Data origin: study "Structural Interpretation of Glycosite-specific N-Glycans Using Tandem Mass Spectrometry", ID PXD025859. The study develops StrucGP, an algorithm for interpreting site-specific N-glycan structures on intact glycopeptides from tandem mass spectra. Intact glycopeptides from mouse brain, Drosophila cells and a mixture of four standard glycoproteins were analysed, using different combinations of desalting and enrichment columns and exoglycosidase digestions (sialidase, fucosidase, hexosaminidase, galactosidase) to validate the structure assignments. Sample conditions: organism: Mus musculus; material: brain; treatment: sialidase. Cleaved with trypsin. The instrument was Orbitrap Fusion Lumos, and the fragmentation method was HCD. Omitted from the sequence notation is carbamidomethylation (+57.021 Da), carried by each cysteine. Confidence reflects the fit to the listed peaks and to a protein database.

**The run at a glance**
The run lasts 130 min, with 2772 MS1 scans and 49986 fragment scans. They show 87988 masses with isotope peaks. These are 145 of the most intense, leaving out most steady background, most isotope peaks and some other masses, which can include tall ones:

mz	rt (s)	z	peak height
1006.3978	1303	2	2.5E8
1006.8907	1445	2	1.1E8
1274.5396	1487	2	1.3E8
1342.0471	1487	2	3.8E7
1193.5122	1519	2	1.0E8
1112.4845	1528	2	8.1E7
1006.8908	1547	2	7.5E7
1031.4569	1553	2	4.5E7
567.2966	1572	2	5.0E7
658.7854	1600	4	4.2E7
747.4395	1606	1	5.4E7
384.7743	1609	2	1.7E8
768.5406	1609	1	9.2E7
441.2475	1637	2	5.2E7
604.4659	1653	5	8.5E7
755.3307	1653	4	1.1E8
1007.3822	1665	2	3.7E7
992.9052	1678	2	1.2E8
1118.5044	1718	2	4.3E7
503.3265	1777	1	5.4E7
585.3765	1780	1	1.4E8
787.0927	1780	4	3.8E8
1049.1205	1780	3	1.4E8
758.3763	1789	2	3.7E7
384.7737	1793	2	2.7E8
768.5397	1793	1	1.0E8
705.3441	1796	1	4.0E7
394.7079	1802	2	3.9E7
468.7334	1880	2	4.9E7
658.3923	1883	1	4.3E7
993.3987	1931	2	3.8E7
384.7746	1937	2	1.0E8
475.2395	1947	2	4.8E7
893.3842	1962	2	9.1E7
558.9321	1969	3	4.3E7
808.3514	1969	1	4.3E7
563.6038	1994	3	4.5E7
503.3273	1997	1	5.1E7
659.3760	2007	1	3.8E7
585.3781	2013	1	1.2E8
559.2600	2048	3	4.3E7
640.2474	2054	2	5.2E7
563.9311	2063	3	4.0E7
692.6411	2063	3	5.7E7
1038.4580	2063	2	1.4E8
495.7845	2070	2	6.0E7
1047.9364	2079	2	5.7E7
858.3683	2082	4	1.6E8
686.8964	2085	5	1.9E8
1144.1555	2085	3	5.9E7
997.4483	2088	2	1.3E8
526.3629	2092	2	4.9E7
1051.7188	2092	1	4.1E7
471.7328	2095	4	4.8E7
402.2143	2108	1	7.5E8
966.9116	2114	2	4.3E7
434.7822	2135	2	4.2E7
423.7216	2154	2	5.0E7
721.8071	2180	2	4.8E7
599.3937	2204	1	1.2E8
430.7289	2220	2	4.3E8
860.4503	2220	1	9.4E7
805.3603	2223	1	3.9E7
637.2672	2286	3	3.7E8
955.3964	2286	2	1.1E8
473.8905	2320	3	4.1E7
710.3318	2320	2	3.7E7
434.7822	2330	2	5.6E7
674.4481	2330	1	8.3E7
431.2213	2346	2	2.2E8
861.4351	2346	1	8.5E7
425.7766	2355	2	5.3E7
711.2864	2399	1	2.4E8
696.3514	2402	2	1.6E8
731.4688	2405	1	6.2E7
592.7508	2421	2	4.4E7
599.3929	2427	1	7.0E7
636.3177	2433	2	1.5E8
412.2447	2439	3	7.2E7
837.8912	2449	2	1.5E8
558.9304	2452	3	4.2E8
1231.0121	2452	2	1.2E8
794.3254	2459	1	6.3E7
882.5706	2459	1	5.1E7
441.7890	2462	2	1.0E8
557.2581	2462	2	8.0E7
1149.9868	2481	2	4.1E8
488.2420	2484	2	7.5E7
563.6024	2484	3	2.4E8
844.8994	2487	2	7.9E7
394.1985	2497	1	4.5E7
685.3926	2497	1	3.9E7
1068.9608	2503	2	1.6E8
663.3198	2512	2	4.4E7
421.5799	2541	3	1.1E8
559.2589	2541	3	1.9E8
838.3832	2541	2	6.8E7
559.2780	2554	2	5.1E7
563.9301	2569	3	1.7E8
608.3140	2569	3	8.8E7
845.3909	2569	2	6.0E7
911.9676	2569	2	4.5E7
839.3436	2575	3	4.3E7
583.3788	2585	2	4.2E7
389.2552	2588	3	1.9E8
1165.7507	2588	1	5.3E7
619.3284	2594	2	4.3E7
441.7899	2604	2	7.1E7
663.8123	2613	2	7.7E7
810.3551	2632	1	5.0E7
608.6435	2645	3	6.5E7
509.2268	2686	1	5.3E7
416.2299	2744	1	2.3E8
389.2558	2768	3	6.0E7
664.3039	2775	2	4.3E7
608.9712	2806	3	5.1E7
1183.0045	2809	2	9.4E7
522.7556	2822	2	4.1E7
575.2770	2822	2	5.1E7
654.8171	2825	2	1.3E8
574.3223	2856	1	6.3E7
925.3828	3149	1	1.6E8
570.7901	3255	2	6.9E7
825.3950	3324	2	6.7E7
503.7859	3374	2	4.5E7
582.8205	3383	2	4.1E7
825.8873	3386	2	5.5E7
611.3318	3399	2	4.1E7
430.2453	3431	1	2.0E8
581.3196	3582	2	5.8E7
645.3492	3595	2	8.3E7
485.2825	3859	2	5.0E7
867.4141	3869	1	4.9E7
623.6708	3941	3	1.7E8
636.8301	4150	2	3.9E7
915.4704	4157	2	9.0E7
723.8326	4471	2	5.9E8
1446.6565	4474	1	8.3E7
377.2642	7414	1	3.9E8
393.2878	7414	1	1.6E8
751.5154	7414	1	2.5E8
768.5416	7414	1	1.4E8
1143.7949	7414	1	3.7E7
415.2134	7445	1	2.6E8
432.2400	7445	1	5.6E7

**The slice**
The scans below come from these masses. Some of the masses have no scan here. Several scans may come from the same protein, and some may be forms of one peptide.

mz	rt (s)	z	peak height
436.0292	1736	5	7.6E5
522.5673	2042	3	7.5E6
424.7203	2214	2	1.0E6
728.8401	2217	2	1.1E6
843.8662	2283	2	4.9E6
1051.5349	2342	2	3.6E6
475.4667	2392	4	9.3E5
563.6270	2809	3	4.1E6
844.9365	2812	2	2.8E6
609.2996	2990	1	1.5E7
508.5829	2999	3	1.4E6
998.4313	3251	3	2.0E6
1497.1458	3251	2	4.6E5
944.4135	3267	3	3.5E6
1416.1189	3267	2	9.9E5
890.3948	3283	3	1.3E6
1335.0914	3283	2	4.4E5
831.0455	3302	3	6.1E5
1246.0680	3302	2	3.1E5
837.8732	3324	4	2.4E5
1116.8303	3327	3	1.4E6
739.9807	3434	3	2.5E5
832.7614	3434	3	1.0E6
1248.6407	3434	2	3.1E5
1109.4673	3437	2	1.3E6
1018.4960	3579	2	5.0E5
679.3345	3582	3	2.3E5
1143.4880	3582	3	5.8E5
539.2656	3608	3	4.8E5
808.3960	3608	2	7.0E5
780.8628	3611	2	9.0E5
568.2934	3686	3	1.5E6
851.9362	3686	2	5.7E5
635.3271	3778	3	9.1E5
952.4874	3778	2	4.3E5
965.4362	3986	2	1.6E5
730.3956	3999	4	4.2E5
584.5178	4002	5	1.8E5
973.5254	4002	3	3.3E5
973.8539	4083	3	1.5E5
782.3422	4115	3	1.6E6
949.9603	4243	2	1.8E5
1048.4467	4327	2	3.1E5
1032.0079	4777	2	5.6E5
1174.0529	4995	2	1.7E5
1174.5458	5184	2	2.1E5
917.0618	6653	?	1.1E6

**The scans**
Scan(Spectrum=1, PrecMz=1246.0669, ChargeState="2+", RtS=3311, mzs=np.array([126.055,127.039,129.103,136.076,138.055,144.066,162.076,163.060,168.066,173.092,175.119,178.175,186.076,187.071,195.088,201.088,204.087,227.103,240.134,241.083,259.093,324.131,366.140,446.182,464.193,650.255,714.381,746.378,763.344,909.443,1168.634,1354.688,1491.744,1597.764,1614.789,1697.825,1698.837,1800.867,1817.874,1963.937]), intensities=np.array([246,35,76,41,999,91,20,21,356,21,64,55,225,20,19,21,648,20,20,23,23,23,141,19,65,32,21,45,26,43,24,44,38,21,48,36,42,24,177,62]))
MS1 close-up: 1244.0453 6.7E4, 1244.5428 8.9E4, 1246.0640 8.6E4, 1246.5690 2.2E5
Assignment: YYHGELSYLN[+876.3223]VTR [0.90]
Protein: Cathepsin D (Ctsd, P18242)
Matched peaks:
| m/z | ion |
|---|---|
| 136.076 | immonium Y |
| 138.055 | HexNAc fragment |
| 144.066 | HexNAc fragment |
| 168.066 | HexNAc-2H2O |
| 175.119 | y1 |
| 186.076 | HexNAc-H2O |
| 187.071 | int(GE) |
| 195.088 | int(HG) |
| 204.087 | HexNAc |
| 324.131 | int(HGE) |
| 366.140 | HexHexNAc |
| 446.182 | b3-H2O |
| 464.193 | b3 |
| 650.255 | b5 |
| 763.344 | b6 |
| 909.443 | Y1^2 |
| 1614.789 | Y0 |
| 1817.874 | Y1 |
| 1963.937 | Y1+Fuc |

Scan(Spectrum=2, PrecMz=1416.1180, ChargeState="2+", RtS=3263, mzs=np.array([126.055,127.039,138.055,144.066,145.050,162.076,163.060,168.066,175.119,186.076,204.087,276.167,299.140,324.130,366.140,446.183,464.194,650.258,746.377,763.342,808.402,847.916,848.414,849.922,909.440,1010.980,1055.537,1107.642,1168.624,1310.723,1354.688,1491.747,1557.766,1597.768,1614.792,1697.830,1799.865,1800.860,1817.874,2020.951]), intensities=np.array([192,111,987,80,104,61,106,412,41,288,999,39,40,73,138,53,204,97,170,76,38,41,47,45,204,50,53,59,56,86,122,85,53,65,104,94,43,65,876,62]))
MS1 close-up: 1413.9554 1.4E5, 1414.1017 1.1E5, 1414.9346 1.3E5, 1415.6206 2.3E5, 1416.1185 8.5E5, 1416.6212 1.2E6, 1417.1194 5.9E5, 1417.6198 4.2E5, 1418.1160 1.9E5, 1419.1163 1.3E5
Assignment: YYHGELSYLN[+1216.4229]VTR [0.90]
Protein: Cathepsin D (Ctsd, P18242)
Matched peaks:
| m/z | ion |
|---|---|
| 138.055 | HexNAc fragment |
| 144.066 | HexNAc fragment |
| 168.066 | HexNAc-2H2O |
| 175.119 | y1 |
| 186.076 | HexNAc-H2O |
| 204.087 | HexNAc |
| 276.167 | y2 |
| 299.140 | a2 |
| 324.130 | int(HGE) |
| 366.140 | HexHexNAc |
| 446.183 | b3-H2O |
| 464.194 | b3 |
| 650.258 | b5 |
| 763.342 | b6 |
| 909.440 | Y1^2 |
| 1010.980 | Y2^2 |
| 1614.792 | Y0 |
| 1817.874 | Y1 |
| 2020.951 | Y2 |

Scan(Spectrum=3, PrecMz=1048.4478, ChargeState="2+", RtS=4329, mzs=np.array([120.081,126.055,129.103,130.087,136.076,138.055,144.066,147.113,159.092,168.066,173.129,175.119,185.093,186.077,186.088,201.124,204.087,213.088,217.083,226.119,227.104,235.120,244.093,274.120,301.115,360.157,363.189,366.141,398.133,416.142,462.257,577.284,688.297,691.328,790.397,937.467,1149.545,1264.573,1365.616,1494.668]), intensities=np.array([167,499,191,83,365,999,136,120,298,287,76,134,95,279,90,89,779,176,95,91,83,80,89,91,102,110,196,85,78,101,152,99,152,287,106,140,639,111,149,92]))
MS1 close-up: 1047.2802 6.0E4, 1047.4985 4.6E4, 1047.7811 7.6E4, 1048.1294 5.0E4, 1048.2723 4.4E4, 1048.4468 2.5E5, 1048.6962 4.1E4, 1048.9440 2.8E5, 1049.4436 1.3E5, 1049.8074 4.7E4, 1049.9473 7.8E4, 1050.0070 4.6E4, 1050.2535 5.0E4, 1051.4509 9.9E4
Assignment: GGADDWETDPDFVNDVSEK [0.99]
Protein: Src substrate cortactin (Cttn, Q60598)
Matched peaks:
| m/z | ion |
|---|---|
| 120.081 | immonium F |
| 129.103 | y1-H2O |
| 130.087 | y1-NH3 |
| 147.113 | y1 |
| 159.092 | immonium W |
| 186.088 | b3 |
| 244.093 | int(GAD) |
| 301.115 | b4 |
| 360.157 | int(PDF) |
| 363.189 | y3 |
| 398.133 | b5-H2O |
| 416.142 | b5 |
| 462.257 | y4 |
| 577.284 | y5 |
| 688.297 | int(PDFVND) |
| 691.328 | y6 |
| 790.397 | y7 |
| 937.467 | y8 |
| 1149.545 | y10 |
| 1264.573 | y11 |
| 1365.616 | y12 |
| 1494.668 | y13 |

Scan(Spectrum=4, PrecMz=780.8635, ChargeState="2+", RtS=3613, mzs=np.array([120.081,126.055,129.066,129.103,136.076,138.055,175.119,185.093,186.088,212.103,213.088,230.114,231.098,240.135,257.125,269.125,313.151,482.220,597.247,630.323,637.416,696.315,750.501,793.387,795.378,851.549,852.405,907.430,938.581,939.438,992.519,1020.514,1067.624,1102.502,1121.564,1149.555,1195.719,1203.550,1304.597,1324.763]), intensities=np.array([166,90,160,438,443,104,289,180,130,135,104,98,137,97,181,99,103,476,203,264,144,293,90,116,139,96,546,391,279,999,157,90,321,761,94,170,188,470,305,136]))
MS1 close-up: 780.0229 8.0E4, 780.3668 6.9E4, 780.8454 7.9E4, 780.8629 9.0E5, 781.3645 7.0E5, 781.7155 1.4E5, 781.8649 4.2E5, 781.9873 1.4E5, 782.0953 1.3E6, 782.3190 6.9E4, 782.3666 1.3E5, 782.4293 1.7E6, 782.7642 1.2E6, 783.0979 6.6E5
Assignment: AGQTTYSGVVDCFR [0.99]
Protein: Electrogenic aspartate/glutamate antiporter SLC25A12, mitochondrial (Slc25a12, Q8BH59)
Matched peaks:
| m/z | ion |
|---|---|
| 120.081 | immonium F |
| 129.066 | b2 |
| 136.076 | immonium Y |
| 175.119 | y1 |
| 186.088 | int(GQ) |
| 212.103 | int(QT-H2O) |
| 230.114 | int(QT) |
| 257.125 | b3 |
| 482.220 | y3 |
| 597.247 | y4 |
| 696.315 | y5 |
| 795.378 | y6 |
| 852.405 | y7 |
| 939.438 | y8 |
| 1102.502 | y9 |
| 1203.550 | y10 |
| 1304.597 | y11 |

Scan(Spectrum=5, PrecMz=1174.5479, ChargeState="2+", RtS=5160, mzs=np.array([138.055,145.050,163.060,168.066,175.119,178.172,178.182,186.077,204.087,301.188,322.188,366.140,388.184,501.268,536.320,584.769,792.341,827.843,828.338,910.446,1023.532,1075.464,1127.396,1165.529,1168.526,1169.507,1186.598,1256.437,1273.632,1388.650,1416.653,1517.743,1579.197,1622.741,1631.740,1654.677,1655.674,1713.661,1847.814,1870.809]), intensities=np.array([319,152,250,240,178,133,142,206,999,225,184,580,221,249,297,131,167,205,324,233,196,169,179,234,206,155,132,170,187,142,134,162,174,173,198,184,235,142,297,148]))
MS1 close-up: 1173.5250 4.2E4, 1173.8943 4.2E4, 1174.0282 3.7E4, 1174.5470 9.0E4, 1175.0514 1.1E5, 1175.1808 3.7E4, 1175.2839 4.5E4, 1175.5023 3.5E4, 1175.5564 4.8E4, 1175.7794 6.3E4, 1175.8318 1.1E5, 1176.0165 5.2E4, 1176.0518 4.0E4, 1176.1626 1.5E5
Assignment: SSNVLSEDQDSYLCN[+0.9840]VTLFR [0.95]
Protein: V-type proton ATPase subunit C 1 (Atp6v1c1, Q9Z1G3)
Matched peaks:
| m/z | ion |
|---|---|
| 175.119 | y1 |
| 322.188 | y2 |
| 388.184 | b4 |
| 501.268 | b5 |
| 536.320 | y4 |
| 910.446 | y7 |
| 1023.532 | y8 |
| 1075.464 | b10 |
| 1165.529 | precursor-H2O^2 |
| 1186.598 | y9 |
| 1273.632 | y10 |
| 1388.650 | y11 |
| 1631.740 | y13 |
| 1847.814 | y15 |

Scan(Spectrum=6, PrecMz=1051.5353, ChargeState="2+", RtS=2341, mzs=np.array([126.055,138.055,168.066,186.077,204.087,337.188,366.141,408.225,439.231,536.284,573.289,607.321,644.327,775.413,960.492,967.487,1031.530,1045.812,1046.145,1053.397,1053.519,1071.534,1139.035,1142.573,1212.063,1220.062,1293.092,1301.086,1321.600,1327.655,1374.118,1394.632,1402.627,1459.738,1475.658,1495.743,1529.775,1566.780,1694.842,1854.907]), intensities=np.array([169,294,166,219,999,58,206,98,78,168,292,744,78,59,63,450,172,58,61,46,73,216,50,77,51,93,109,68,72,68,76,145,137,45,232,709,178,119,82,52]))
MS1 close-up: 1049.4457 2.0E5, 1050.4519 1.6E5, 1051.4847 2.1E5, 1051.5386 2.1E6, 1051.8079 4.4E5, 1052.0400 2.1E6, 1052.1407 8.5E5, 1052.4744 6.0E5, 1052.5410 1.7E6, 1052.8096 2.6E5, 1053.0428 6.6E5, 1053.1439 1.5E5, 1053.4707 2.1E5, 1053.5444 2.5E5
Assignment: not identified

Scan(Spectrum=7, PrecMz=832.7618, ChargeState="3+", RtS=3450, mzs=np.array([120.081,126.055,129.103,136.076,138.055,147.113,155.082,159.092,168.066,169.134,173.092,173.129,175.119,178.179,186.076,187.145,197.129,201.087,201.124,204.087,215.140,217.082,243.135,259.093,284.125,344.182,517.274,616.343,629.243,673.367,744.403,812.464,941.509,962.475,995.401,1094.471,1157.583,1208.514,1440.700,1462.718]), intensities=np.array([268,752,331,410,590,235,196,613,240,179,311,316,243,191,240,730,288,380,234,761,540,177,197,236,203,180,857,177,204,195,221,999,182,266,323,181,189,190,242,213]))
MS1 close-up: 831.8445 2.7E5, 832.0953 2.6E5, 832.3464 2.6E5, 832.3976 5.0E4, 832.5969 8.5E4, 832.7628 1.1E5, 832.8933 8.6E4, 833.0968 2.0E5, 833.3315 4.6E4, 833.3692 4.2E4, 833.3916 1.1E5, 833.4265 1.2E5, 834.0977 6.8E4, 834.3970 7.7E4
Assignment: VVNAAIATASSAPGESEEPVVPSASR [0.90]
Protein: Spectrin beta chain (Sptbn2, Q68FG2)
Matched peaks:
| m/z | ion |
|---|---|
| 175.119 | y1 |
| 284.125 | int(PGE) |
| 517.274 | y5 |
| 616.343 | y6 |
| 629.243 | int(PGESEE) |
| 812.464 | y8 |
| 941.509 | y9 |
| 1157.583 | y11 |
| 1440.700 | y14 |

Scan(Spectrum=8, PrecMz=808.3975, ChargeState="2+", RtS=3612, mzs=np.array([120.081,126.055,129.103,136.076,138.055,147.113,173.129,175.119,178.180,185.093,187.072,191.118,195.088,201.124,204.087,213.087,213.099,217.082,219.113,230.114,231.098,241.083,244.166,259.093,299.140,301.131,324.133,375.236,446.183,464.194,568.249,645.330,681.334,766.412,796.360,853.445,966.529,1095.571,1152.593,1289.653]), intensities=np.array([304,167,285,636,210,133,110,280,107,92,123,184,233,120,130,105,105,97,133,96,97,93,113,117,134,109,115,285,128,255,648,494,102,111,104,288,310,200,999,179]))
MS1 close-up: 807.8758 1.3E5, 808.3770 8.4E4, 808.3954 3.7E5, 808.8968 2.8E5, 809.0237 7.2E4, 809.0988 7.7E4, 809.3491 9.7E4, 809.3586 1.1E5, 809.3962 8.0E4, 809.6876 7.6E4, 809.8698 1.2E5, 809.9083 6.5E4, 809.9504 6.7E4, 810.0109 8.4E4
Assignment: YYHGELSYLN[+0.9840]VTR [0.98]
Protein: Cathepsin D (Ctsd, P18242)
Matched peaks:
| m/z | ion |
|---|---|
| 136.076 | immonium Y |
| 173.129 | int(LS-CO) |
| 175.119 | y1 |
| 187.072 | int(GE) |
| 195.088 | int(HG) |
| 201.124 | int(LS) |
| 299.140 | a2 |
| 301.131 | int(YH) |
| 324.133 | int(HGE) |
| 375.236 | y3 |
| 446.183 | b3-H2O |
| 464.194 | b3 |
| 645.330 | y11^2 |
| 766.412 | y6 |
| 853.445 | y7 |
| 966.529 | y8 |
| 1095.571 | y9 |
| 1152.593 | y10 |
| 1289.653 | y11 |

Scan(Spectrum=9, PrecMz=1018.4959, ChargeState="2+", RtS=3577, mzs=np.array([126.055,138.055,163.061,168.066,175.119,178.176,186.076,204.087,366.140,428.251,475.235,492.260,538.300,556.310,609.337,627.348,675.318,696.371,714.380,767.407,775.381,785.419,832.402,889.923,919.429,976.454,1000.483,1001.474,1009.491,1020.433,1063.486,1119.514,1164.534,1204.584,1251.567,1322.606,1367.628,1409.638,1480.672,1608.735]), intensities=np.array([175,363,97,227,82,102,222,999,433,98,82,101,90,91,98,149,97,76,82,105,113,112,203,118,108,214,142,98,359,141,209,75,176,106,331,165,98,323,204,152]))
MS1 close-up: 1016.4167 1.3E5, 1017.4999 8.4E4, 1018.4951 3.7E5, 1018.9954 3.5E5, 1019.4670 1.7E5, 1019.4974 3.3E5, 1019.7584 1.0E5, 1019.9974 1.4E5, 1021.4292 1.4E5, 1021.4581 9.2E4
Assignment: SGLGLGAASASTSGSGPADSVMR [0.99]
Protein: Microtubule-associated protein 6 (Map6, Q7TSJ2)
Matched peaks:
| m/z | ion |
|---|---|
| 175.119 | y1 |
| 428.251 | b5 |
| 475.235 | y4-NH3 |
| 492.260 | y4 |
| 538.300 | b7-H2O |
| 556.310 | b7 |
| 609.337 | b8-H2O |
| 627.348 | b8 |
| 696.371 | b9-H2O |
| 714.380 | b9 |
| 767.407 | b10-H2O |
| 775.381 | y7 |
| 785.419 | b10 |
| 832.402 | y8 |
| 889.923 | y20^2 |
| 919.429 | y9 |
| 976.454 | y10 |
| 1009.491 | precursor-H2O^2 |
| 1063.486 | y11 |
| 1164.534 | y12 |
| 1204.584 | b15 |
| 1251.567 | y13 |
| 1322.606 | y14 |
| 1409.638 | y15 |
| 1480.672 | y16 |
| 1608.735 | y18 |

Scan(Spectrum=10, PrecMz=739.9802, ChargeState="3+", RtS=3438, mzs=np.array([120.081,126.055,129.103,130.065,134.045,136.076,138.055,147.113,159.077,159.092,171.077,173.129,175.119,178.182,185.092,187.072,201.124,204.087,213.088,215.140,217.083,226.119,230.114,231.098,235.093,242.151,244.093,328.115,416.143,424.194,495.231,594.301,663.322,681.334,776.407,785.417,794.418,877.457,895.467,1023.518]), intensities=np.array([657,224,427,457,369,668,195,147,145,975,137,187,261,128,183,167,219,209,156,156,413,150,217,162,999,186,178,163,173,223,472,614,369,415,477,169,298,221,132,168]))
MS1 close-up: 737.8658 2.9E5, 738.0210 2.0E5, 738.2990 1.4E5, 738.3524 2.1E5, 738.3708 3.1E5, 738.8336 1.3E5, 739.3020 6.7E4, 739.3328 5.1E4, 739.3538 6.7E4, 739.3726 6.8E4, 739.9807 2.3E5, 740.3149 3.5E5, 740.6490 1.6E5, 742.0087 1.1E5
Assignment: ASAGHAVSITQDDGGADDWETD [0.99]
Protein: Src substrate cortactin (Cttn, Q60598)
Matched peaks:
| m/z | ion |
|---|---|
| 134.045 | y1 |
| 159.077 | b2 |
| 159.092 | immonium W |
| 173.129 | int(SI-CO) |
| 187.072 | int(AD) |
| 201.124 | int(SI) |
| 213.088 | int(ET-H2O) |
| 215.140 | int(IT) |
| 217.083 | y2-H2O |
| 230.114 | b3 |
| 231.098 | int(ET) |
| 235.093 | y2 |
| 244.093 | int(QD) |
| 416.143 | int(QDDG) |
| 424.194 | b5 |
| 495.231 | b6 |
| 594.301 | b7 |
| 663.322 | b8-H2O |
| 681.334 | b8 |
| 776.407 | b9-H2O |
| 794.418 | b9 |
| 877.457 | b10-H2O |
| 895.467 | b10 |
| 1023.518 | b11 |

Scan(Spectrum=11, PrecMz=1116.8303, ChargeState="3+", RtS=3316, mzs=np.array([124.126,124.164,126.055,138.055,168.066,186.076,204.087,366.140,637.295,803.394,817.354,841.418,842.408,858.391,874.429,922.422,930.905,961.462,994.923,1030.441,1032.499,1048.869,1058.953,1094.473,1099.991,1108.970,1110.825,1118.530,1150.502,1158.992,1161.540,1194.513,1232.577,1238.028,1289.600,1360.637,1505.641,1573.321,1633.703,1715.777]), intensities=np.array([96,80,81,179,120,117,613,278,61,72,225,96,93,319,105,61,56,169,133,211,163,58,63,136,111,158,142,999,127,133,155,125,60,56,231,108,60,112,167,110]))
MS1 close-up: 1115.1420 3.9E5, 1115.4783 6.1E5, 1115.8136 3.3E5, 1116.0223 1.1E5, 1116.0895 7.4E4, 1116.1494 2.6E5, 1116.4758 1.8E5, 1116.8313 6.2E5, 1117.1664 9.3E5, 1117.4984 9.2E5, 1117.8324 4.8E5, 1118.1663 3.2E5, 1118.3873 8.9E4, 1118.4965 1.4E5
Assignment: PESVSHPEEASPEEQPEEAGAEASAEEEQLR [0.90]
Protein: F-box only protein 2 (Fbxo2, Q80UW2)
Matched peaks:
| m/z | ion |
|---|---|
| 637.295 | b6 |
| 803.394 | y6 |
| 817.354 | b15^2 |
| 858.391 | y16^2 |
| 874.429 | y7 |
| 922.422 | y17^2 |
| 961.462 | y8 |
| 994.923 | b18^2 |
| 1030.441 | b19^2 |
| 1032.499 | y9 |
| 1058.953 | b20^2 |
| 1094.473 | b21^2 |
| 1099.991 | y20^2 |
| 1110.825 | precursor-H2O^3 |
| 1150.502 | b11 |
| 1158.992 | b22^2 |
| 1161.540 | y10 |
| 1194.513 | b23^2 |
| 1232.577 | y11 |
| 1238.028 | b24^2 |
| 1289.600 | y12 |
| 1360.637 | y13 |
| 1505.641 | b14 |
| 1633.703 | b15 |
| 1715.777 | y16 |

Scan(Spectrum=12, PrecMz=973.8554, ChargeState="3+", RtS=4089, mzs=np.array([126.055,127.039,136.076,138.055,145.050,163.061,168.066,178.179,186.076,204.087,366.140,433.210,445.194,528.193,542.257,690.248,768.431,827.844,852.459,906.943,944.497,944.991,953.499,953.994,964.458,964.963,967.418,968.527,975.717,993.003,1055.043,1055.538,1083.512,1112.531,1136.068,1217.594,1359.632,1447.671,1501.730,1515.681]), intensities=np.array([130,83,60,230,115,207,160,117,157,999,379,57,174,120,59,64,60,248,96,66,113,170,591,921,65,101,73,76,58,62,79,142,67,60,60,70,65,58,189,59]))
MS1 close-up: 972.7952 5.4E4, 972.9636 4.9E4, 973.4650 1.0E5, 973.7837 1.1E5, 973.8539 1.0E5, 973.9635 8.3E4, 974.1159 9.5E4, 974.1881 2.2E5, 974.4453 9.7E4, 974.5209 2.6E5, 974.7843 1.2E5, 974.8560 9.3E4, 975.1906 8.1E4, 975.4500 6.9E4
Assignment: no peptide assigned

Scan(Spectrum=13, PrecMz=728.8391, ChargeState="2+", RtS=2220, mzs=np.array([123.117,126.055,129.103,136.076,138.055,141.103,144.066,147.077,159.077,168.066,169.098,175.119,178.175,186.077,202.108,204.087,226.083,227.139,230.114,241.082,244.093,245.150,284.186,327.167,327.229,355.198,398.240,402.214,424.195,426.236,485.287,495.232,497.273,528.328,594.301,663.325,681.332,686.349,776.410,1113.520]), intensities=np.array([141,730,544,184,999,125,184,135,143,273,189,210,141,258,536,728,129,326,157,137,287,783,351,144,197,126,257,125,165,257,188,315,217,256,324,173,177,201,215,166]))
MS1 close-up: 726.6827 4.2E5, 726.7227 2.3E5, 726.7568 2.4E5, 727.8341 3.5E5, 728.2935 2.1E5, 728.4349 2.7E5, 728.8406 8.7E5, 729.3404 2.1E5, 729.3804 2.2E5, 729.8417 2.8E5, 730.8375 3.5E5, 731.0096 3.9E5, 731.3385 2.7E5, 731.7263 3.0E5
Compared with scan 10, this peptide measures about 761.26 Da lighter. Shared peaks include scan 10's b2, b3, b5, b6, b7 and b8.
Assignment: ASAGHAVSITQDDGGA [0.90]
Protein: Src substrate cortactin (Cttn, Q60598)
Matched peaks:
| m/z | ion |
|---|---|
| 147.077 | y2 |
| 159.077 | b2 |
| 230.114 | b3 |
| 424.195 | b5 |
| 495.232 | b6 |
| 594.301 | b7 |
| 663.325 | b8-H2O |
| 681.332 | b8 |
| 776.410 | b9-H2O |

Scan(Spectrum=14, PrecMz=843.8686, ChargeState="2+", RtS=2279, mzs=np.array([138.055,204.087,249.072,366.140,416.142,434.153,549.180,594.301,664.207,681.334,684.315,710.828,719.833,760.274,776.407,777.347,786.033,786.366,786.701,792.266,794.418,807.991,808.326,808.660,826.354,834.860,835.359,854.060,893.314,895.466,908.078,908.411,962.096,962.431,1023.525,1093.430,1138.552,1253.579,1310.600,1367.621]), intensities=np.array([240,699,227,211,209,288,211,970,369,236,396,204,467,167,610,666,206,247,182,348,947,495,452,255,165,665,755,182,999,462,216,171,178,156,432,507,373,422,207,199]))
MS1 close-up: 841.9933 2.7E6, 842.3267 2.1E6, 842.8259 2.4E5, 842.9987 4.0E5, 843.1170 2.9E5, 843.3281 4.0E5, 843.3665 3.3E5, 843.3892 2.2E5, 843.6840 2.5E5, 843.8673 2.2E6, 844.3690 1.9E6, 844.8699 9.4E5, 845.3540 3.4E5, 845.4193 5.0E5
Relative to scan 10, this peptide measures about 531.20 Da lighter. Shared peaks include scan 10's b7, b8, b9, b10 and b11.
Assignment: ASAGHAVSITQDDGGADD [0.99]
Protein: Src substrate cortactin (Cttn, Q60598)
Matched peaks:
| m/z | ion |
|---|---|
| 249.072 | y2 |
| 416.142 | y5-H2O |
| 434.153 | y5 |
| 549.180 | y6 |
| 594.301 | b7 |
| 664.207 | y7 |
| 681.334 | b8 |
| 684.315 | b15^2 |
| 710.828 | b16-H2O^2 |
| 719.833 | b16^2 |
| 776.407 | b9-H2O |
| 777.347 | b17^2 |
| 792.266 | y8 |
| 794.418 | b9 |
| 834.860 | precursor-H2O^2 |
| 835.359 | precursor-NH3^2 |
| 893.314 | y9 |
| 895.466 | b10 |
| 1023.525 | b11 |
| 1093.430 | y11 |
| 1138.552 | b12 |
| 1253.579 | b13 |
| 1310.600 | b14 |
| 1367.621 | b15 |

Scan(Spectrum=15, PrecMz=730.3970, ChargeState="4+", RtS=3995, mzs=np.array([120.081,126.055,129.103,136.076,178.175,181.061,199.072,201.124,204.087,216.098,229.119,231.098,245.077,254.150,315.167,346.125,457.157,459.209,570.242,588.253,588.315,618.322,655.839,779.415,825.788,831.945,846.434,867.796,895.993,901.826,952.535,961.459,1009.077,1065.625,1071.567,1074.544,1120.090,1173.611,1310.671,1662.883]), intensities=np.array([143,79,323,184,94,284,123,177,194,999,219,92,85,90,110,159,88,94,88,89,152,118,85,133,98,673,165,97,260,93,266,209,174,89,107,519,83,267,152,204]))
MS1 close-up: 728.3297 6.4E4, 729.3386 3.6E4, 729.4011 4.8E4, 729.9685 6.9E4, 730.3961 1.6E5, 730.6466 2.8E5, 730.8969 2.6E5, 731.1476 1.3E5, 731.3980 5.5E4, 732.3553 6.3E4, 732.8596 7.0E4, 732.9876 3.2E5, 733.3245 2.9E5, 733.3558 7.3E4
Assignment: SQVETEDLILKPGVVHVIDIDRGEEK [0.99]
Protein: Aquaporin-4 (Aqp4, P55088)
Matched peaks:
| m/z | ion |
|---|---|
| 129.103 | y1-H2O |
| 199.072 | b2-NH3 |
| 201.124 | int(VE-CO) |
| 216.098 | b2 |
| 229.119 | int(VE) |
| 231.098 | int(ET) |
| 245.077 | int(ED) |
| 254.150 | int(PGV) |
| 315.167 | b3 |
| 346.125 | int(TED) |
| 459.209 | int(VETE) |
| 618.322 | y5 |
| 655.839 | y11^2 |
| 825.788 | y22^3 |
| 831.945 | y15^2 |
| 846.434 | y7 |
| 895.993 | y16^2 |
| 901.826 | y24^3 |
| 952.535 | y17^2 |
| 961.459 | y8 |
| 1009.077 | y18^2 |
| 1065.625 | y19^2 |
| 1074.544 | y9 |
| 1173.611 | y10 |
| 1310.671 | y11 |
| 1662.883 | y15 |

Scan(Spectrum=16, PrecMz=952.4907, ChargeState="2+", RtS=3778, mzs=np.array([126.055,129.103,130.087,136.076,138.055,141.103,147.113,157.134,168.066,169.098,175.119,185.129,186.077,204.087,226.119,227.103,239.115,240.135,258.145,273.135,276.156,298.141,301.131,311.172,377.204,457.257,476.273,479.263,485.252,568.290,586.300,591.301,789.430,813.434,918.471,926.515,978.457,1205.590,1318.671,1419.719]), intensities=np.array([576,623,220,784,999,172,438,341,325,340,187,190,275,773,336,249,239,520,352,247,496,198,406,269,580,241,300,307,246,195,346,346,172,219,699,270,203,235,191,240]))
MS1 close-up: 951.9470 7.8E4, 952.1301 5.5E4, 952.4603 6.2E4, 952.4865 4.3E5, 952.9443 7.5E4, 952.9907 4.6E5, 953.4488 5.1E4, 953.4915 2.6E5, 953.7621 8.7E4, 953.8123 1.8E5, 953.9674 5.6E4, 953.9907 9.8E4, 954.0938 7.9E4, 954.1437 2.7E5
Assignment: AIYHTLNLCNIDVTQ[+0.9840]K [0.99]
Protein: V-type proton ATPase 116 kDa subunit a 1 (Atp6v0a1, Q9Z1G4)
Matched peaks:
| m/z | ion |
|---|---|
| 129.103 | y1-H2O |
| 130.087 | y1-NH3 |
| 136.076 | immonium Y |
| 147.113 | y1 |
| 157.134 | a2 |
| 185.129 | b2 |
| 239.115 | int(HT) |
| 258.145 | y2-H2O |
| 273.135 | int(YH-CO) |
| 276.156 | y2 |
| 301.131 | int(YH) |
| 377.204 | y3 |
| 457.257 | a4 |
| 476.273 | y4 |
| 485.252 | b4 |
| 568.290 | b5-H2O |
| 586.300 | b5 |
| 591.301 | y5 |
| 813.434 | b7 |
| 926.515 | b8 |
| 978.457 | y8 |
| 1205.590 | y10 |
| 1318.671 | y11 |
| 1419.719 | y12 |

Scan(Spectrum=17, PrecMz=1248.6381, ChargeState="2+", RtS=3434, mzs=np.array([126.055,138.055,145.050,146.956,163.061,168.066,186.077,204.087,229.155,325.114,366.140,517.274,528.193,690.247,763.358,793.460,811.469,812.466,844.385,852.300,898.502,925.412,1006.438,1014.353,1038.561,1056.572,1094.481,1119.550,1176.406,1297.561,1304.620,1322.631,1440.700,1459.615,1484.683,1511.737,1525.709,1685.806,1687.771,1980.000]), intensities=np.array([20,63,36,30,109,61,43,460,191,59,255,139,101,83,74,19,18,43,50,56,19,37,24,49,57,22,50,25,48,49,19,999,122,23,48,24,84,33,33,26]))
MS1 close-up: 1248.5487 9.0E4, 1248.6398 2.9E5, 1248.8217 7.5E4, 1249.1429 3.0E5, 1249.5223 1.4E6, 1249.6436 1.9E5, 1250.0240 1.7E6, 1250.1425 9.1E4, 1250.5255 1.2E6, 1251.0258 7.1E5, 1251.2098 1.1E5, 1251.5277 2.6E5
The same neutral mass as scan 7, at another charge and at about the same time. Recurring here: scan 7's y5, y8 and y14.
Assignment: VVNAAIATASSAPGESEEPVVPSASR [0.60]
Protein: Spectrin beta chain (Sptbn2, Q68FG2), if the peptide is right
Matched peaks:
| m/z | ion |
|---|---|
| 517.274 | y5 |
| 793.460 | b9-H2O |
| 811.469 | b9 |
| 812.466 | y8 |
| 898.502 | b10 |
| 1038.561 | b12-H2O |
| 1056.572 | b12 |
| 1440.700 | y14 |
| 1511.737 | y15 |
| 1685.806 | y17 |
| 1980.000 | b21 |

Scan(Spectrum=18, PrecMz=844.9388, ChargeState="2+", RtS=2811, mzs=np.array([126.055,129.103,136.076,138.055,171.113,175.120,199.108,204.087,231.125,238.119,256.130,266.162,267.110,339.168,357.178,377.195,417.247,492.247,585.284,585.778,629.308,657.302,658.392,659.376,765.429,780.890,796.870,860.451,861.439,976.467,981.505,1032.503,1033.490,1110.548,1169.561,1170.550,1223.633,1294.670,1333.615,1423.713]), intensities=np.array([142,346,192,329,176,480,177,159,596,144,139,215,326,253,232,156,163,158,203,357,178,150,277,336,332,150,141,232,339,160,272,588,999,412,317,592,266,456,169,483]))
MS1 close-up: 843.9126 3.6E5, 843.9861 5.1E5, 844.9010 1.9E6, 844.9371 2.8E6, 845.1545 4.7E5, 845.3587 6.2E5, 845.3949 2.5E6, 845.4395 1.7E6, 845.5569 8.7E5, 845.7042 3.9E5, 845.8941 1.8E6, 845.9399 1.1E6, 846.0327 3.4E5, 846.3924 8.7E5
Assignment: KHEAIETDIVAYSGR [0.99]
Protein: Spectrin beta chain (Sptbn2, Q68FG2)
Matched peaks:
| m/z | ion |
|---|---|
| 136.076 | immonium Y |
| 175.120 | y1 |
| 266.162 | b2 |
| 377.195 | b3-H2O |
| 765.429 | y7 |
| 780.890 | y14^2 |
| 981.505 | y9 |
| 1110.548 | y10 |
| 1223.633 | y11 |
| 1294.670 | y12 |
| 1423.713 | y13 |

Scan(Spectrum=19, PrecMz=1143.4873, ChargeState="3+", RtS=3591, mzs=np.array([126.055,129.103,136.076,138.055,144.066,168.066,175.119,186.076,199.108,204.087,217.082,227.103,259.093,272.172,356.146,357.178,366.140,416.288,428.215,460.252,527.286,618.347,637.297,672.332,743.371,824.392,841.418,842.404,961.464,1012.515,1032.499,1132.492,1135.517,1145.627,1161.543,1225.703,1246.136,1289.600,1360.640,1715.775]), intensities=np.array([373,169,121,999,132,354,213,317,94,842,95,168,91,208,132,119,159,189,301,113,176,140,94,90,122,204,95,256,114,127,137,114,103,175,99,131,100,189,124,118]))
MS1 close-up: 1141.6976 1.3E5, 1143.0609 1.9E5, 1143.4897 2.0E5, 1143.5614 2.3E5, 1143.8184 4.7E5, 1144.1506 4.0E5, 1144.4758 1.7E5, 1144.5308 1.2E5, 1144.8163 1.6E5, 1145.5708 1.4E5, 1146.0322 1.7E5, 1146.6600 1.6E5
Relative to scan 11, the neutral mass is about 79.97 Da heavier. Shared peaks include scan 11's b6, y8, y9, y10, y12, y13 and y16.
Assignment: PESVSHPEEAS[+79.9663]PEEQPEEAGAEASAEEEQLR [0.85]
Protein: F-box only protein 2 (Fbxo2, Q80UW2)
Matched peaks:
| m/z | ion |
|---|---|
| 175.119 | y1 |
| 199.108 | a2 |
| 227.103 | b2 |
| 356.146 | int(PEE) |
| 637.297 | b6 |
| 961.464 | y8 |
| 1032.499 | y9 |
| 1132.492 | b11-H3PO4 |
| 1161.543 | y10 |
| 1289.600 | y12 |
| 1360.640 | y13 |
| 1715.775 | y16 |

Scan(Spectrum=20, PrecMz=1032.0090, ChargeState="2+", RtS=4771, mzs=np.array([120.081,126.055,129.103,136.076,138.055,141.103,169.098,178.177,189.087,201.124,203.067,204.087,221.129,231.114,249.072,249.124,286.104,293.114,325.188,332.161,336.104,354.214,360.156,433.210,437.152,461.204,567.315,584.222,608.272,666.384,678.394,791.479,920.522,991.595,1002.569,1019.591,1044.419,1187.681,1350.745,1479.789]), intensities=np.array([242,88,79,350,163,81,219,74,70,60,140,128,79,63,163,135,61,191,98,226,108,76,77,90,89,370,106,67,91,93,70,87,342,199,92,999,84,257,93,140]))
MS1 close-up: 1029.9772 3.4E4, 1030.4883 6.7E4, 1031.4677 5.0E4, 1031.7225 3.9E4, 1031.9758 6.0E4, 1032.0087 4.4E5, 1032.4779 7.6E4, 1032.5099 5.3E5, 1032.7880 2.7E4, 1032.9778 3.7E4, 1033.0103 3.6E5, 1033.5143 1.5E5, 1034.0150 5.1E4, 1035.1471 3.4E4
Assignment: KGPAPLNLEVPAYEFTSDD [0.99]
Protein: Cytochrome b-c1 complex subunit Rieske, mitochondrial (Uqcrfs1, Q9CR68)
Matched peaks:
| m/z | ion |
|---|---|
| 120.081 | immonium F |
| 136.076 | immonium Y |
| 169.098 | b2-NH3 |
| 189.087 | int(TS) |
| 203.067 | int(SD) |
| 221.129 | int(FT-CO) |
| 231.114 | int(FT-H2O) |
| 249.072 | y2 |
| 249.124 | int(FT) |
| 293.114 | int(YE) |
| 325.188 | int(PLN) |
| 332.161 | int(PAY) |
| 336.104 | y3 |
| 354.214 | b4 |
| 437.152 | y4 |
| 461.204 | int(PAYE) |
| 567.315 | int(PLNLE) |
| 584.222 | y5 |
| 608.272 | int(PAYEF) |
| 666.384 | int(PLNLEV) |
| 678.394 | b7 |
| 791.479 | b8 |
| 920.522 | b9 |
| 991.595 | a10 |
| 1002.569 | b10-NH3 |
| 1019.591 | b10 |
| 1044.419 | y9 |
| 1187.681 | b12 |
| 1350.745 | b13 |
| 1479.789 | b14 |

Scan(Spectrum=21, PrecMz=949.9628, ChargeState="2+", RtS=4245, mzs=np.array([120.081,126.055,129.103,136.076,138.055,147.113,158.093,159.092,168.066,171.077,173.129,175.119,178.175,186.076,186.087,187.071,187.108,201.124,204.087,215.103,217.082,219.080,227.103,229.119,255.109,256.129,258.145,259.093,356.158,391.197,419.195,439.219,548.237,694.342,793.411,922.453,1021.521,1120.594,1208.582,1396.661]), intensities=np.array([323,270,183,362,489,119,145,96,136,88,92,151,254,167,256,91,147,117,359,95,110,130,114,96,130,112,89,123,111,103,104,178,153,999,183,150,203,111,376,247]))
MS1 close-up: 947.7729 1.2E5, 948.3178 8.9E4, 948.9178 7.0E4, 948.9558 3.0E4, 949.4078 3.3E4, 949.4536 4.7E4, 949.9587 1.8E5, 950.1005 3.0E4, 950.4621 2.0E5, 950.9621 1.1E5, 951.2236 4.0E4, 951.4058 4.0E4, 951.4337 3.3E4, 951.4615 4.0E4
Assignment: NASTFEEVVQ[+0.9840]VPSAYQ[+0.9840]K [0.99]
Protein: Src substrate cortactin (Cttn, Q60598)
Matched peaks:
| m/z | ion |
|---|---|
| 120.081 | immonium F |
| 129.103 | y1-H2O |
| 136.076 | immonium Y |
| 147.113 | y1 |
| 158.093 | a2 |
| 186.087 | b2 |
| 201.124 | int(EV-CO) |
| 229.119 | int(EV) |
| 255.109 | b3-H2O |
| 256.129 | int(PSA) |
| 258.145 | y2-H2O |
| 259.093 | int(EE) |
| 356.158 | b4-H2O |
| 419.195 | int(PSAY) |
| 439.219 | y3 |
| 548.237 | int(PSAYQ[+0.9840]) |
| 694.342 | y6 |
| 793.411 | y7 |
| 922.453 | y8 |
| 1021.521 | y9 |
| 1120.594 | y10 |

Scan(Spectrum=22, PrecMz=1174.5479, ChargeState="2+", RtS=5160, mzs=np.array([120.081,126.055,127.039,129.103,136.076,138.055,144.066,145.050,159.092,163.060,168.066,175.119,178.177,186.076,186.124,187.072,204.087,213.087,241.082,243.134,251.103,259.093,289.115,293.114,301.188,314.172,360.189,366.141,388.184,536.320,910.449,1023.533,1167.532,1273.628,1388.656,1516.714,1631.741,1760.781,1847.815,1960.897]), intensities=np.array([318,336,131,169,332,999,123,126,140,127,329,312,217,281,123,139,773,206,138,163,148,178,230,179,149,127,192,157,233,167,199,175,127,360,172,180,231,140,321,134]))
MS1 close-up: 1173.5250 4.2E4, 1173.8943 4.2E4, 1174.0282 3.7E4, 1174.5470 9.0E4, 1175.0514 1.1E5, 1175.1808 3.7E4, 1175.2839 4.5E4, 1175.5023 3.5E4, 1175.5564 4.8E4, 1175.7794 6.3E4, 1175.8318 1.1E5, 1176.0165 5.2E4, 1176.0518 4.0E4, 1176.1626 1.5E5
The same precursor as scan 5 and at about the same time. The peaks in common include that scan's y1, y4, y7, y8, y10, y11, y13 and y15.
Assignment: SSNVLSEDQDSYLCN[+0.9840]VTLFR [0.95]
Protein: V-type proton ATPase subunit C 1 (Atp6v1c1, Q9Z1G3)
Matched peaks:
| m/z | ion |
|---|---|
| 120.081 | immonium F |
| 136.076 | immonium Y |
| 175.119 | y1 |
| 289.115 | b3 |
| 360.189 | a4 |
| 388.184 | b4 |
| 536.320 | y4 |
| 910.449 | y7 |
| 1023.533 | y8 |
| 1273.628 | y10 |
| 1388.656 | y11 |
| 1516.714 | y12 |
| 1631.741 | y13 |
| 1760.781 | y14 |
| 1847.815 | y15 |
| 1960.897 | y16 |

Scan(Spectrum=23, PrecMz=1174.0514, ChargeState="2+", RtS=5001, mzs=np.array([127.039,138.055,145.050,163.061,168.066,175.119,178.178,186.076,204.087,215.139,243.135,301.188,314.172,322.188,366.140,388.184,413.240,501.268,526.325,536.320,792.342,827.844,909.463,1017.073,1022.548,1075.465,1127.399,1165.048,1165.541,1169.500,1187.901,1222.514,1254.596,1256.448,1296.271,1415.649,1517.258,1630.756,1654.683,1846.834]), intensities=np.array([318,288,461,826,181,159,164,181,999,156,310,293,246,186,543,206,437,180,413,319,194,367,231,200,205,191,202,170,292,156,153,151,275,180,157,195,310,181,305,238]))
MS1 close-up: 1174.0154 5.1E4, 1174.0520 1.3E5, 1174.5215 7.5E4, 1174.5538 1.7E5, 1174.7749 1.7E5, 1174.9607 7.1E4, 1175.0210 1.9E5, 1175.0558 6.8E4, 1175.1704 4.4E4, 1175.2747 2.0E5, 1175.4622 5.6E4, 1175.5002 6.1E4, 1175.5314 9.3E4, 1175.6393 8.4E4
Compared with scan 5, the neutral mass is about 0.99 Da lighter. Shared peaks include that scan's b4, b5, b10, y1, y2 and y4. Moved by the same mass: that scan's y7 to 909.463, y8 to 1022.548, y13 to 1630.756, y15 to 1846.834.
Assignment: SSNVLSEDQDSYLCNVTLFR [0.90]
Protein: V-type proton ATPase subunit C 1 (Atp6v1c1, Q9Z1G3)
Matched peaks:
| m/z | ion |
|---|---|
| 175.119 | y1 |
| 322.188 | y2 |
| 388.184 | b4 |
| 501.268 | b5 |
| 536.320 | y4 |
| 909.463 | y7 |
| 1022.548 | y8 |
| 1075.465 | b10 |
| 1165.048 | precursor-H2O^2 |
| 1165.541 | precursor-NH3^2 |
| 1630.756 | y13 |
| 1846.834 | y15 |
Probable co-eluting peptide: DYEEVGVDSVEGEGEEEGEEY, charge 2, m/z 1174.96; its peaks: b7 792.342, y10 1127.399, b11 1222.514, y11 1256.448

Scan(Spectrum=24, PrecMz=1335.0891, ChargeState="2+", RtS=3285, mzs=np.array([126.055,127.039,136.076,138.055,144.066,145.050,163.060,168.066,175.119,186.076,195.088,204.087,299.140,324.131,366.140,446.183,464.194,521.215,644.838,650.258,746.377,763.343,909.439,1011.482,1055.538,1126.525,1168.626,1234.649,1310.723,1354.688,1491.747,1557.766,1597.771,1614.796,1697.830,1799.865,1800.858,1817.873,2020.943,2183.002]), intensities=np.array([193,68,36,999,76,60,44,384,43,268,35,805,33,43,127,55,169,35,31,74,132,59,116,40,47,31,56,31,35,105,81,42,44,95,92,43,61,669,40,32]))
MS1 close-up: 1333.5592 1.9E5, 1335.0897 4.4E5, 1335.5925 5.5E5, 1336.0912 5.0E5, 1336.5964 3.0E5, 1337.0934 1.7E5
Assignment: YYHGELSYLN[+1054.3700]VTR [0.90]
Protein: Cathepsin D (Ctsd, P18242)
Matched peaks:
| m/z | ion |
|---|---|
| 136.076 | immonium Y |
| 138.055 | HexNAc fragment |
| 144.066 | HexNAc fragment |
| 168.066 | HexNAc-2H2O |
| 175.119 | y1 |
| 186.076 | HexNAc-H2O |
| 195.088 | int(HG) |
| 204.087 | HexNAc |
| 299.140 | a2 |
| 324.131 | int(HGE) |
| 366.140 | HexHexNAc |
| 446.183 | b3-H2O |
| 464.194 | b3 |
| 521.215 | b4 |
| 644.838 | y11^2 |
| 650.258 | b5 |
| 763.343 | b6 |
| 909.439 | Y1^2 |
| 1126.525 | b9 |
| 1614.796 | Y0 |
| 1817.873 | Y1 |
| 2020.943 | Y2 |
| 2183.002 | Y3 |

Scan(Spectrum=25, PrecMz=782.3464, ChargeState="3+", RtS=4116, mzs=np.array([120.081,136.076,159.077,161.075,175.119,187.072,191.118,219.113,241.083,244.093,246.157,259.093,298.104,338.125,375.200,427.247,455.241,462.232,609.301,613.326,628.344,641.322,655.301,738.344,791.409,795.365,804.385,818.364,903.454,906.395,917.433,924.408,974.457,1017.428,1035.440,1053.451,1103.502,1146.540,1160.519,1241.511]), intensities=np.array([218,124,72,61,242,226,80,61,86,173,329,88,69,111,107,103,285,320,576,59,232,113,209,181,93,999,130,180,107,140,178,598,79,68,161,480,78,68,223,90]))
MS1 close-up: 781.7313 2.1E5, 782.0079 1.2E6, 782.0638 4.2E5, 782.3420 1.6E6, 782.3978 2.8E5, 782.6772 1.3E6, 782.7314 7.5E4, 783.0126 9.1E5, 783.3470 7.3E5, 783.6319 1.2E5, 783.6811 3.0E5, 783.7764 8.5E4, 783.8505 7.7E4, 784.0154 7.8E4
Assignment: AFVHWYVSEGMEEGEFAEAR picked at isotope +1 [0.90]
Protein: Tubulin alpha-4 chain (P09643, Gallus gallus)
Matched peaks:
| m/z | ion |
|---|---|
| 120.081 | immonium F |
| 136.076 | immonium Y |
| 175.119 | y1 |
| 191.118 | a2 |
| 219.113 | b2 |
| 246.157 | y2 |
| 375.200 | y3 |
| 427.247 | a4 |
| 455.241 | b4 |
| 613.326 | a5 |
| 641.322 | b5 |
| 804.385 | b6 |
| 903.454 | b7 |

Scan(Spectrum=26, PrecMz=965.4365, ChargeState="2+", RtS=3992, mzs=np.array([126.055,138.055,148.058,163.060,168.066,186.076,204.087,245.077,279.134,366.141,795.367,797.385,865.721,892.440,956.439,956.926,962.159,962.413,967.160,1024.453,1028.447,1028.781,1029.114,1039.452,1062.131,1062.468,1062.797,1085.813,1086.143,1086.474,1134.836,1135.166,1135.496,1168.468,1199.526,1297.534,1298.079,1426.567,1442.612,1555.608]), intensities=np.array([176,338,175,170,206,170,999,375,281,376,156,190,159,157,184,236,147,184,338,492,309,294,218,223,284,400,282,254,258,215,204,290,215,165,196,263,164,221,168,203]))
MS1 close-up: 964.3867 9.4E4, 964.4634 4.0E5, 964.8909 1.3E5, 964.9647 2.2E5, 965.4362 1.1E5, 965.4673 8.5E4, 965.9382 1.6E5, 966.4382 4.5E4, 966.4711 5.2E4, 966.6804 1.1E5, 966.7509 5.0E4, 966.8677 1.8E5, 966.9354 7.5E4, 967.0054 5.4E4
Assignment: TCLLNETGDEPFEYKN [0.60]
Protein: Glutamine synthetase (GLUL, P16580, Gallus gallus), if the peptide is right
Matched peaks:
| m/z | ion |
|---|---|
| 797.385 | y6 |
| 956.439 | precursor-H2O^2 |
| 956.926 | precursor-NH3^2 |
| 1199.526 | y10 |
| 1442.612 | y12 |

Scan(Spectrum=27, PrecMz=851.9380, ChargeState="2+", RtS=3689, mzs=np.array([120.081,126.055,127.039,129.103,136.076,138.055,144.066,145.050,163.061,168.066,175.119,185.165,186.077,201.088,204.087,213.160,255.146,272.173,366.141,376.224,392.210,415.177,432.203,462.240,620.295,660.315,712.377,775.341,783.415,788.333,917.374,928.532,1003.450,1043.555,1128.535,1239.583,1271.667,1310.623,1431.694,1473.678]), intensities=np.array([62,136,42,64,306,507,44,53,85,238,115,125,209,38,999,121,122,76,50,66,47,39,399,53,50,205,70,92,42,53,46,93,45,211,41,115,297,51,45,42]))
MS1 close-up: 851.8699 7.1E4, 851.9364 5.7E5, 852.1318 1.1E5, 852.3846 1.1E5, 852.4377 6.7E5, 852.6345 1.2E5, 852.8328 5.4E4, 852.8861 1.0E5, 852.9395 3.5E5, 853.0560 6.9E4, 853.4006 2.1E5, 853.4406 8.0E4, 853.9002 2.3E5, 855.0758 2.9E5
Assignment: VLYAPRLDDLDCPR [0.99]
Protein: Intercellular adhesion molecule 5 (Icam5, Q60625)
Matched peaks:
| m/z | ion |
|---|---|
| 136.076 | immonium Y |
| 175.119 | y1 |
| 185.165 | a2 |
| 213.160 | b2 |
| 255.146 | y2-NH3 |
| 272.173 | y2 |
| 376.224 | b3 |
| 415.177 | y3-NH3 |
| 432.203 | y3 |
| 620.295 | y10-NH3^2 |
| 660.315 | y5 |
| 775.341 | y6 |
| 928.532 | b8 |
| 1003.450 | y8 |
| 1043.555 | b9 |
| 1239.583 | y10-NH3 |
| 1271.667 | b11 |
| 1310.623 | y11-NH3 |
| 1431.694 | b12 |
| 1473.678 | y12-NH3 |

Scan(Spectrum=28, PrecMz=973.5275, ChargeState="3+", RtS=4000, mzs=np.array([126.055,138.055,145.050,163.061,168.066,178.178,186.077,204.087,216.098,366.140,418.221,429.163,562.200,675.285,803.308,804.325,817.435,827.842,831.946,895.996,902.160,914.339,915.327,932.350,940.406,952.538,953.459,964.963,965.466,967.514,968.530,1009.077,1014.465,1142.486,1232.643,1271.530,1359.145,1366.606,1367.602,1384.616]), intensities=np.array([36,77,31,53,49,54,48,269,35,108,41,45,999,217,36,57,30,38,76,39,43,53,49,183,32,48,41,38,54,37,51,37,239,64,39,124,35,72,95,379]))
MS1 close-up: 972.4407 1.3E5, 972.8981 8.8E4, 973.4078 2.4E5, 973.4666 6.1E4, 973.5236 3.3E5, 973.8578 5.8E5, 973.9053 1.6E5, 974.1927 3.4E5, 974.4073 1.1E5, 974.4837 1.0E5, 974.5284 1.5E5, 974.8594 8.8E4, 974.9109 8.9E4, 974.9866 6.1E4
The same neutral mass as scan 15, in a different charge state and at about the same time. Shared peaks include scan 15's b2, y15^2, y16^2, y17^2 and y18^2.
Assignment: SQVETEDLILKPGVVHVIDIDRGEEK [0.60]
Protein: Aquaporin-4 (Aqp4, P55088), if the peptide is right
Matched peaks:
| m/z | ion |
|---|---|
| 216.098 | b2 |
| 831.946 | y15^2 |
| 895.996 | y16^2 |
| 952.538 | y17^2 |
| 967.514 | precursor-H2O^3 |
| 1009.077 | y18^2 |

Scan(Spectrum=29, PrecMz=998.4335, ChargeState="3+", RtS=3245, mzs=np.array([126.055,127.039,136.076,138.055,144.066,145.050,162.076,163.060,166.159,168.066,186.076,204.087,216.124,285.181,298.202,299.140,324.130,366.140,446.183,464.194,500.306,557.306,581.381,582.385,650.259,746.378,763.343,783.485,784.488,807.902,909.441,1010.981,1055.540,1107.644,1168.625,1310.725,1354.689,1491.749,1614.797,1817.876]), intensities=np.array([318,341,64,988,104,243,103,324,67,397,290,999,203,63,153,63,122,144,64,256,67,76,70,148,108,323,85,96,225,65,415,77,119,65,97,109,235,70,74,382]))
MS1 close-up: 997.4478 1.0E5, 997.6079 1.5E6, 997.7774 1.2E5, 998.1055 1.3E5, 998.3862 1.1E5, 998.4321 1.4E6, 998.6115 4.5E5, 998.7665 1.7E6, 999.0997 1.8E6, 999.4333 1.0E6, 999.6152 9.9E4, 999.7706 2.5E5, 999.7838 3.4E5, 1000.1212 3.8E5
Assignment: YYHGELSYLN[+1378.4757]VTR [0.90]
Protein: Cathepsin D (Ctsd, P18242)
Matched peaks:
| m/z | ion |
|---|---|
| 136.076 | immonium Y |
| 138.055 | HexNAc fragment |
| 144.066 | HexNAc fragment |
| 168.066 | HexNAc-2H2O |
| 186.076 | HexNAc-H2O |
| 204.087 | HexNAc |
| 299.140 | a2 |
| 324.130 | int(HGE) |
| 366.140 | HexHexNAc |
| 446.183 | b3-H2O |
| 464.194 | b3 |
| 650.259 | b5 |
| 763.343 | b6 |
| 807.902 | Y0^2 |
| 909.441 | Y1^2 |
| 1010.981 | Y2^2 |
| 1614.797 | Y0 |
| 1817.876 | Y1 |

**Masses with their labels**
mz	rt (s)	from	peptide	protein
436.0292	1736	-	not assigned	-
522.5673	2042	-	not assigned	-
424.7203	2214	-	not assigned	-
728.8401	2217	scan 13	ASAGHAVSITQDDGGA	Cttn
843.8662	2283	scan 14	ASAGHAVSITQDDGGADD	Cttn
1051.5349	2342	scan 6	not assigned	-
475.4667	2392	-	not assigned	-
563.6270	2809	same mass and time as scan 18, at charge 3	KHEAIETDIVAYSGR	Sptbn2
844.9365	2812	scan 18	KHEAIETDIVAYSGR	Sptbn2
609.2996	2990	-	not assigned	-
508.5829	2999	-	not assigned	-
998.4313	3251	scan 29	YYHGELSYLN[+1378.4757]VTR	Ctsd
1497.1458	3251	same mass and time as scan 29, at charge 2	YYHGELSYLN[+1378.4757]VTR	Ctsd
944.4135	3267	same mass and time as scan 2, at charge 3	YYHGELSYLN[+1216.4229]VTR	Ctsd
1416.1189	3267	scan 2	YYHGELSYLN[+1216.4229]VTR	Ctsd
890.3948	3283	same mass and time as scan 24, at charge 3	YYHGELSYLN[+1054.3700]VTR	Ctsd
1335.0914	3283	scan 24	YYHGELSYLN[+1054.3700]VTR	Ctsd
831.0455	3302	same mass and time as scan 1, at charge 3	YYHGELSYLN[+876.3223]VTR	Ctsd
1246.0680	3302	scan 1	YYHGELSYLN[+876.3223]VTR	Ctsd
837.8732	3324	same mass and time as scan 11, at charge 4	PESVSHPEEASPEEQPEEAGAEASAEEEQLR	Fbxo2
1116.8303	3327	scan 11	PESVSHPEEASPEEQPEEAGAEASAEEEQLR	Fbxo2
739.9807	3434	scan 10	ASAGHAVSITQDDGGADDWETD	Cttn
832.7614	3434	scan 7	VVNAAIATASSAPGESEEPVVPSASR	Sptbn2
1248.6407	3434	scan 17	VVNAAIATASSAPGESEEPVVPSASR (uncertain)	Sptbn2, if the peptide is right
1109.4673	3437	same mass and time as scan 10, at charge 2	ASAGHAVSITQDDGGADDWETD	Cttn
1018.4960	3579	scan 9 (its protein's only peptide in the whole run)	SGLGLGAASASTSGSGPADSVMR	Map6 (rests on one peptide)
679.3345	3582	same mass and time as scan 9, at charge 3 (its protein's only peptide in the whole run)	SGLGLGAASASTSGSGPADSVMR	Map6 (rests on one peptide)
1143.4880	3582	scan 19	PESVSHPEEAS[+79.9663]PEEQPEEAGAEASAEEEQLR	Fbxo2
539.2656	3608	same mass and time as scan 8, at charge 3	YYHGELSYLN[+0.9840]VTR	Ctsd
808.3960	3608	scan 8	YYHGELSYLN[+0.9840]VTR	Ctsd
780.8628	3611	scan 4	AGQTTYSGVVDCFR	Slc25a12
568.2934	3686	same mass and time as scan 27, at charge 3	VLYAPRLDDLDCPR	Icam5
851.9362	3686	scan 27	VLYAPRLDDLDCPR	Icam5
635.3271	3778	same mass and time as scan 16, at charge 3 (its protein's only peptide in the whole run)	AIYHTLNLCNIDVTQ[+0.9840]K	Atp6v0a1 (rests on one peptide)
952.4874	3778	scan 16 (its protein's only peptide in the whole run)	AIYHTLNLCNIDVTQ[+0.9840]K	Atp6v0a1 (rests on one peptide)
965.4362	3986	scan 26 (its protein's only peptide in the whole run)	TCLLNETGDEPFEYKN (uncertain)	GLUL, if the peptide is right (rests on one peptide)
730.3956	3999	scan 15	SQVETEDLILKPGVVHVIDIDRGEEK	Aqp4
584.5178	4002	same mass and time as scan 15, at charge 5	SQVETEDLILKPGVVHVIDIDRGEEK	Aqp4
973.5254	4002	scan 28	SQVETEDLILKPGVVHVIDIDRGEEK (uncertain)	Aqp4, if the peptide is right
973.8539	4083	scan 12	not assigned	-
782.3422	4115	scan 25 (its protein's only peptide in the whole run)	AFVHWYVSEGMEEGEFAEAR picked at isotope +1	Tubulin alpha-4 chain (P09643) (rests on one peptide)
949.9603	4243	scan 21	NASTFEEVVQ[+0.9840]VPSAYQ[+0.9840]K	Cttn
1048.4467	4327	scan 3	GGADDWETDPDFVNDVSEK	Cttn
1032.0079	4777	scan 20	KGPAPLNLEVPAYEFTSDD	Uqcrfs1
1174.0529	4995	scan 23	SSNVLSEDQDSYLCNVTLFR	Atp6v1c1
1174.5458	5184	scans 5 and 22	SSNVLSEDQDSYLCN[+0.9840]VTLFR	Atp6v1c1
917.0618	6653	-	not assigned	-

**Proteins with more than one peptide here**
- Scans 3, 10, 13, 14 and 21: 5 peptides of Src substrate cortactin (Cttn, Q60598). These scans cover residues 4-35 and 320-336 of its 546 residues.
- Scans 7 and 18: 2 peptides of Spectrin beta chain (Sptbn2, Q68FG2). These scans cover residues 466-480 and 2322-2347 of its 2388 residues. Scan 17 may belong here too.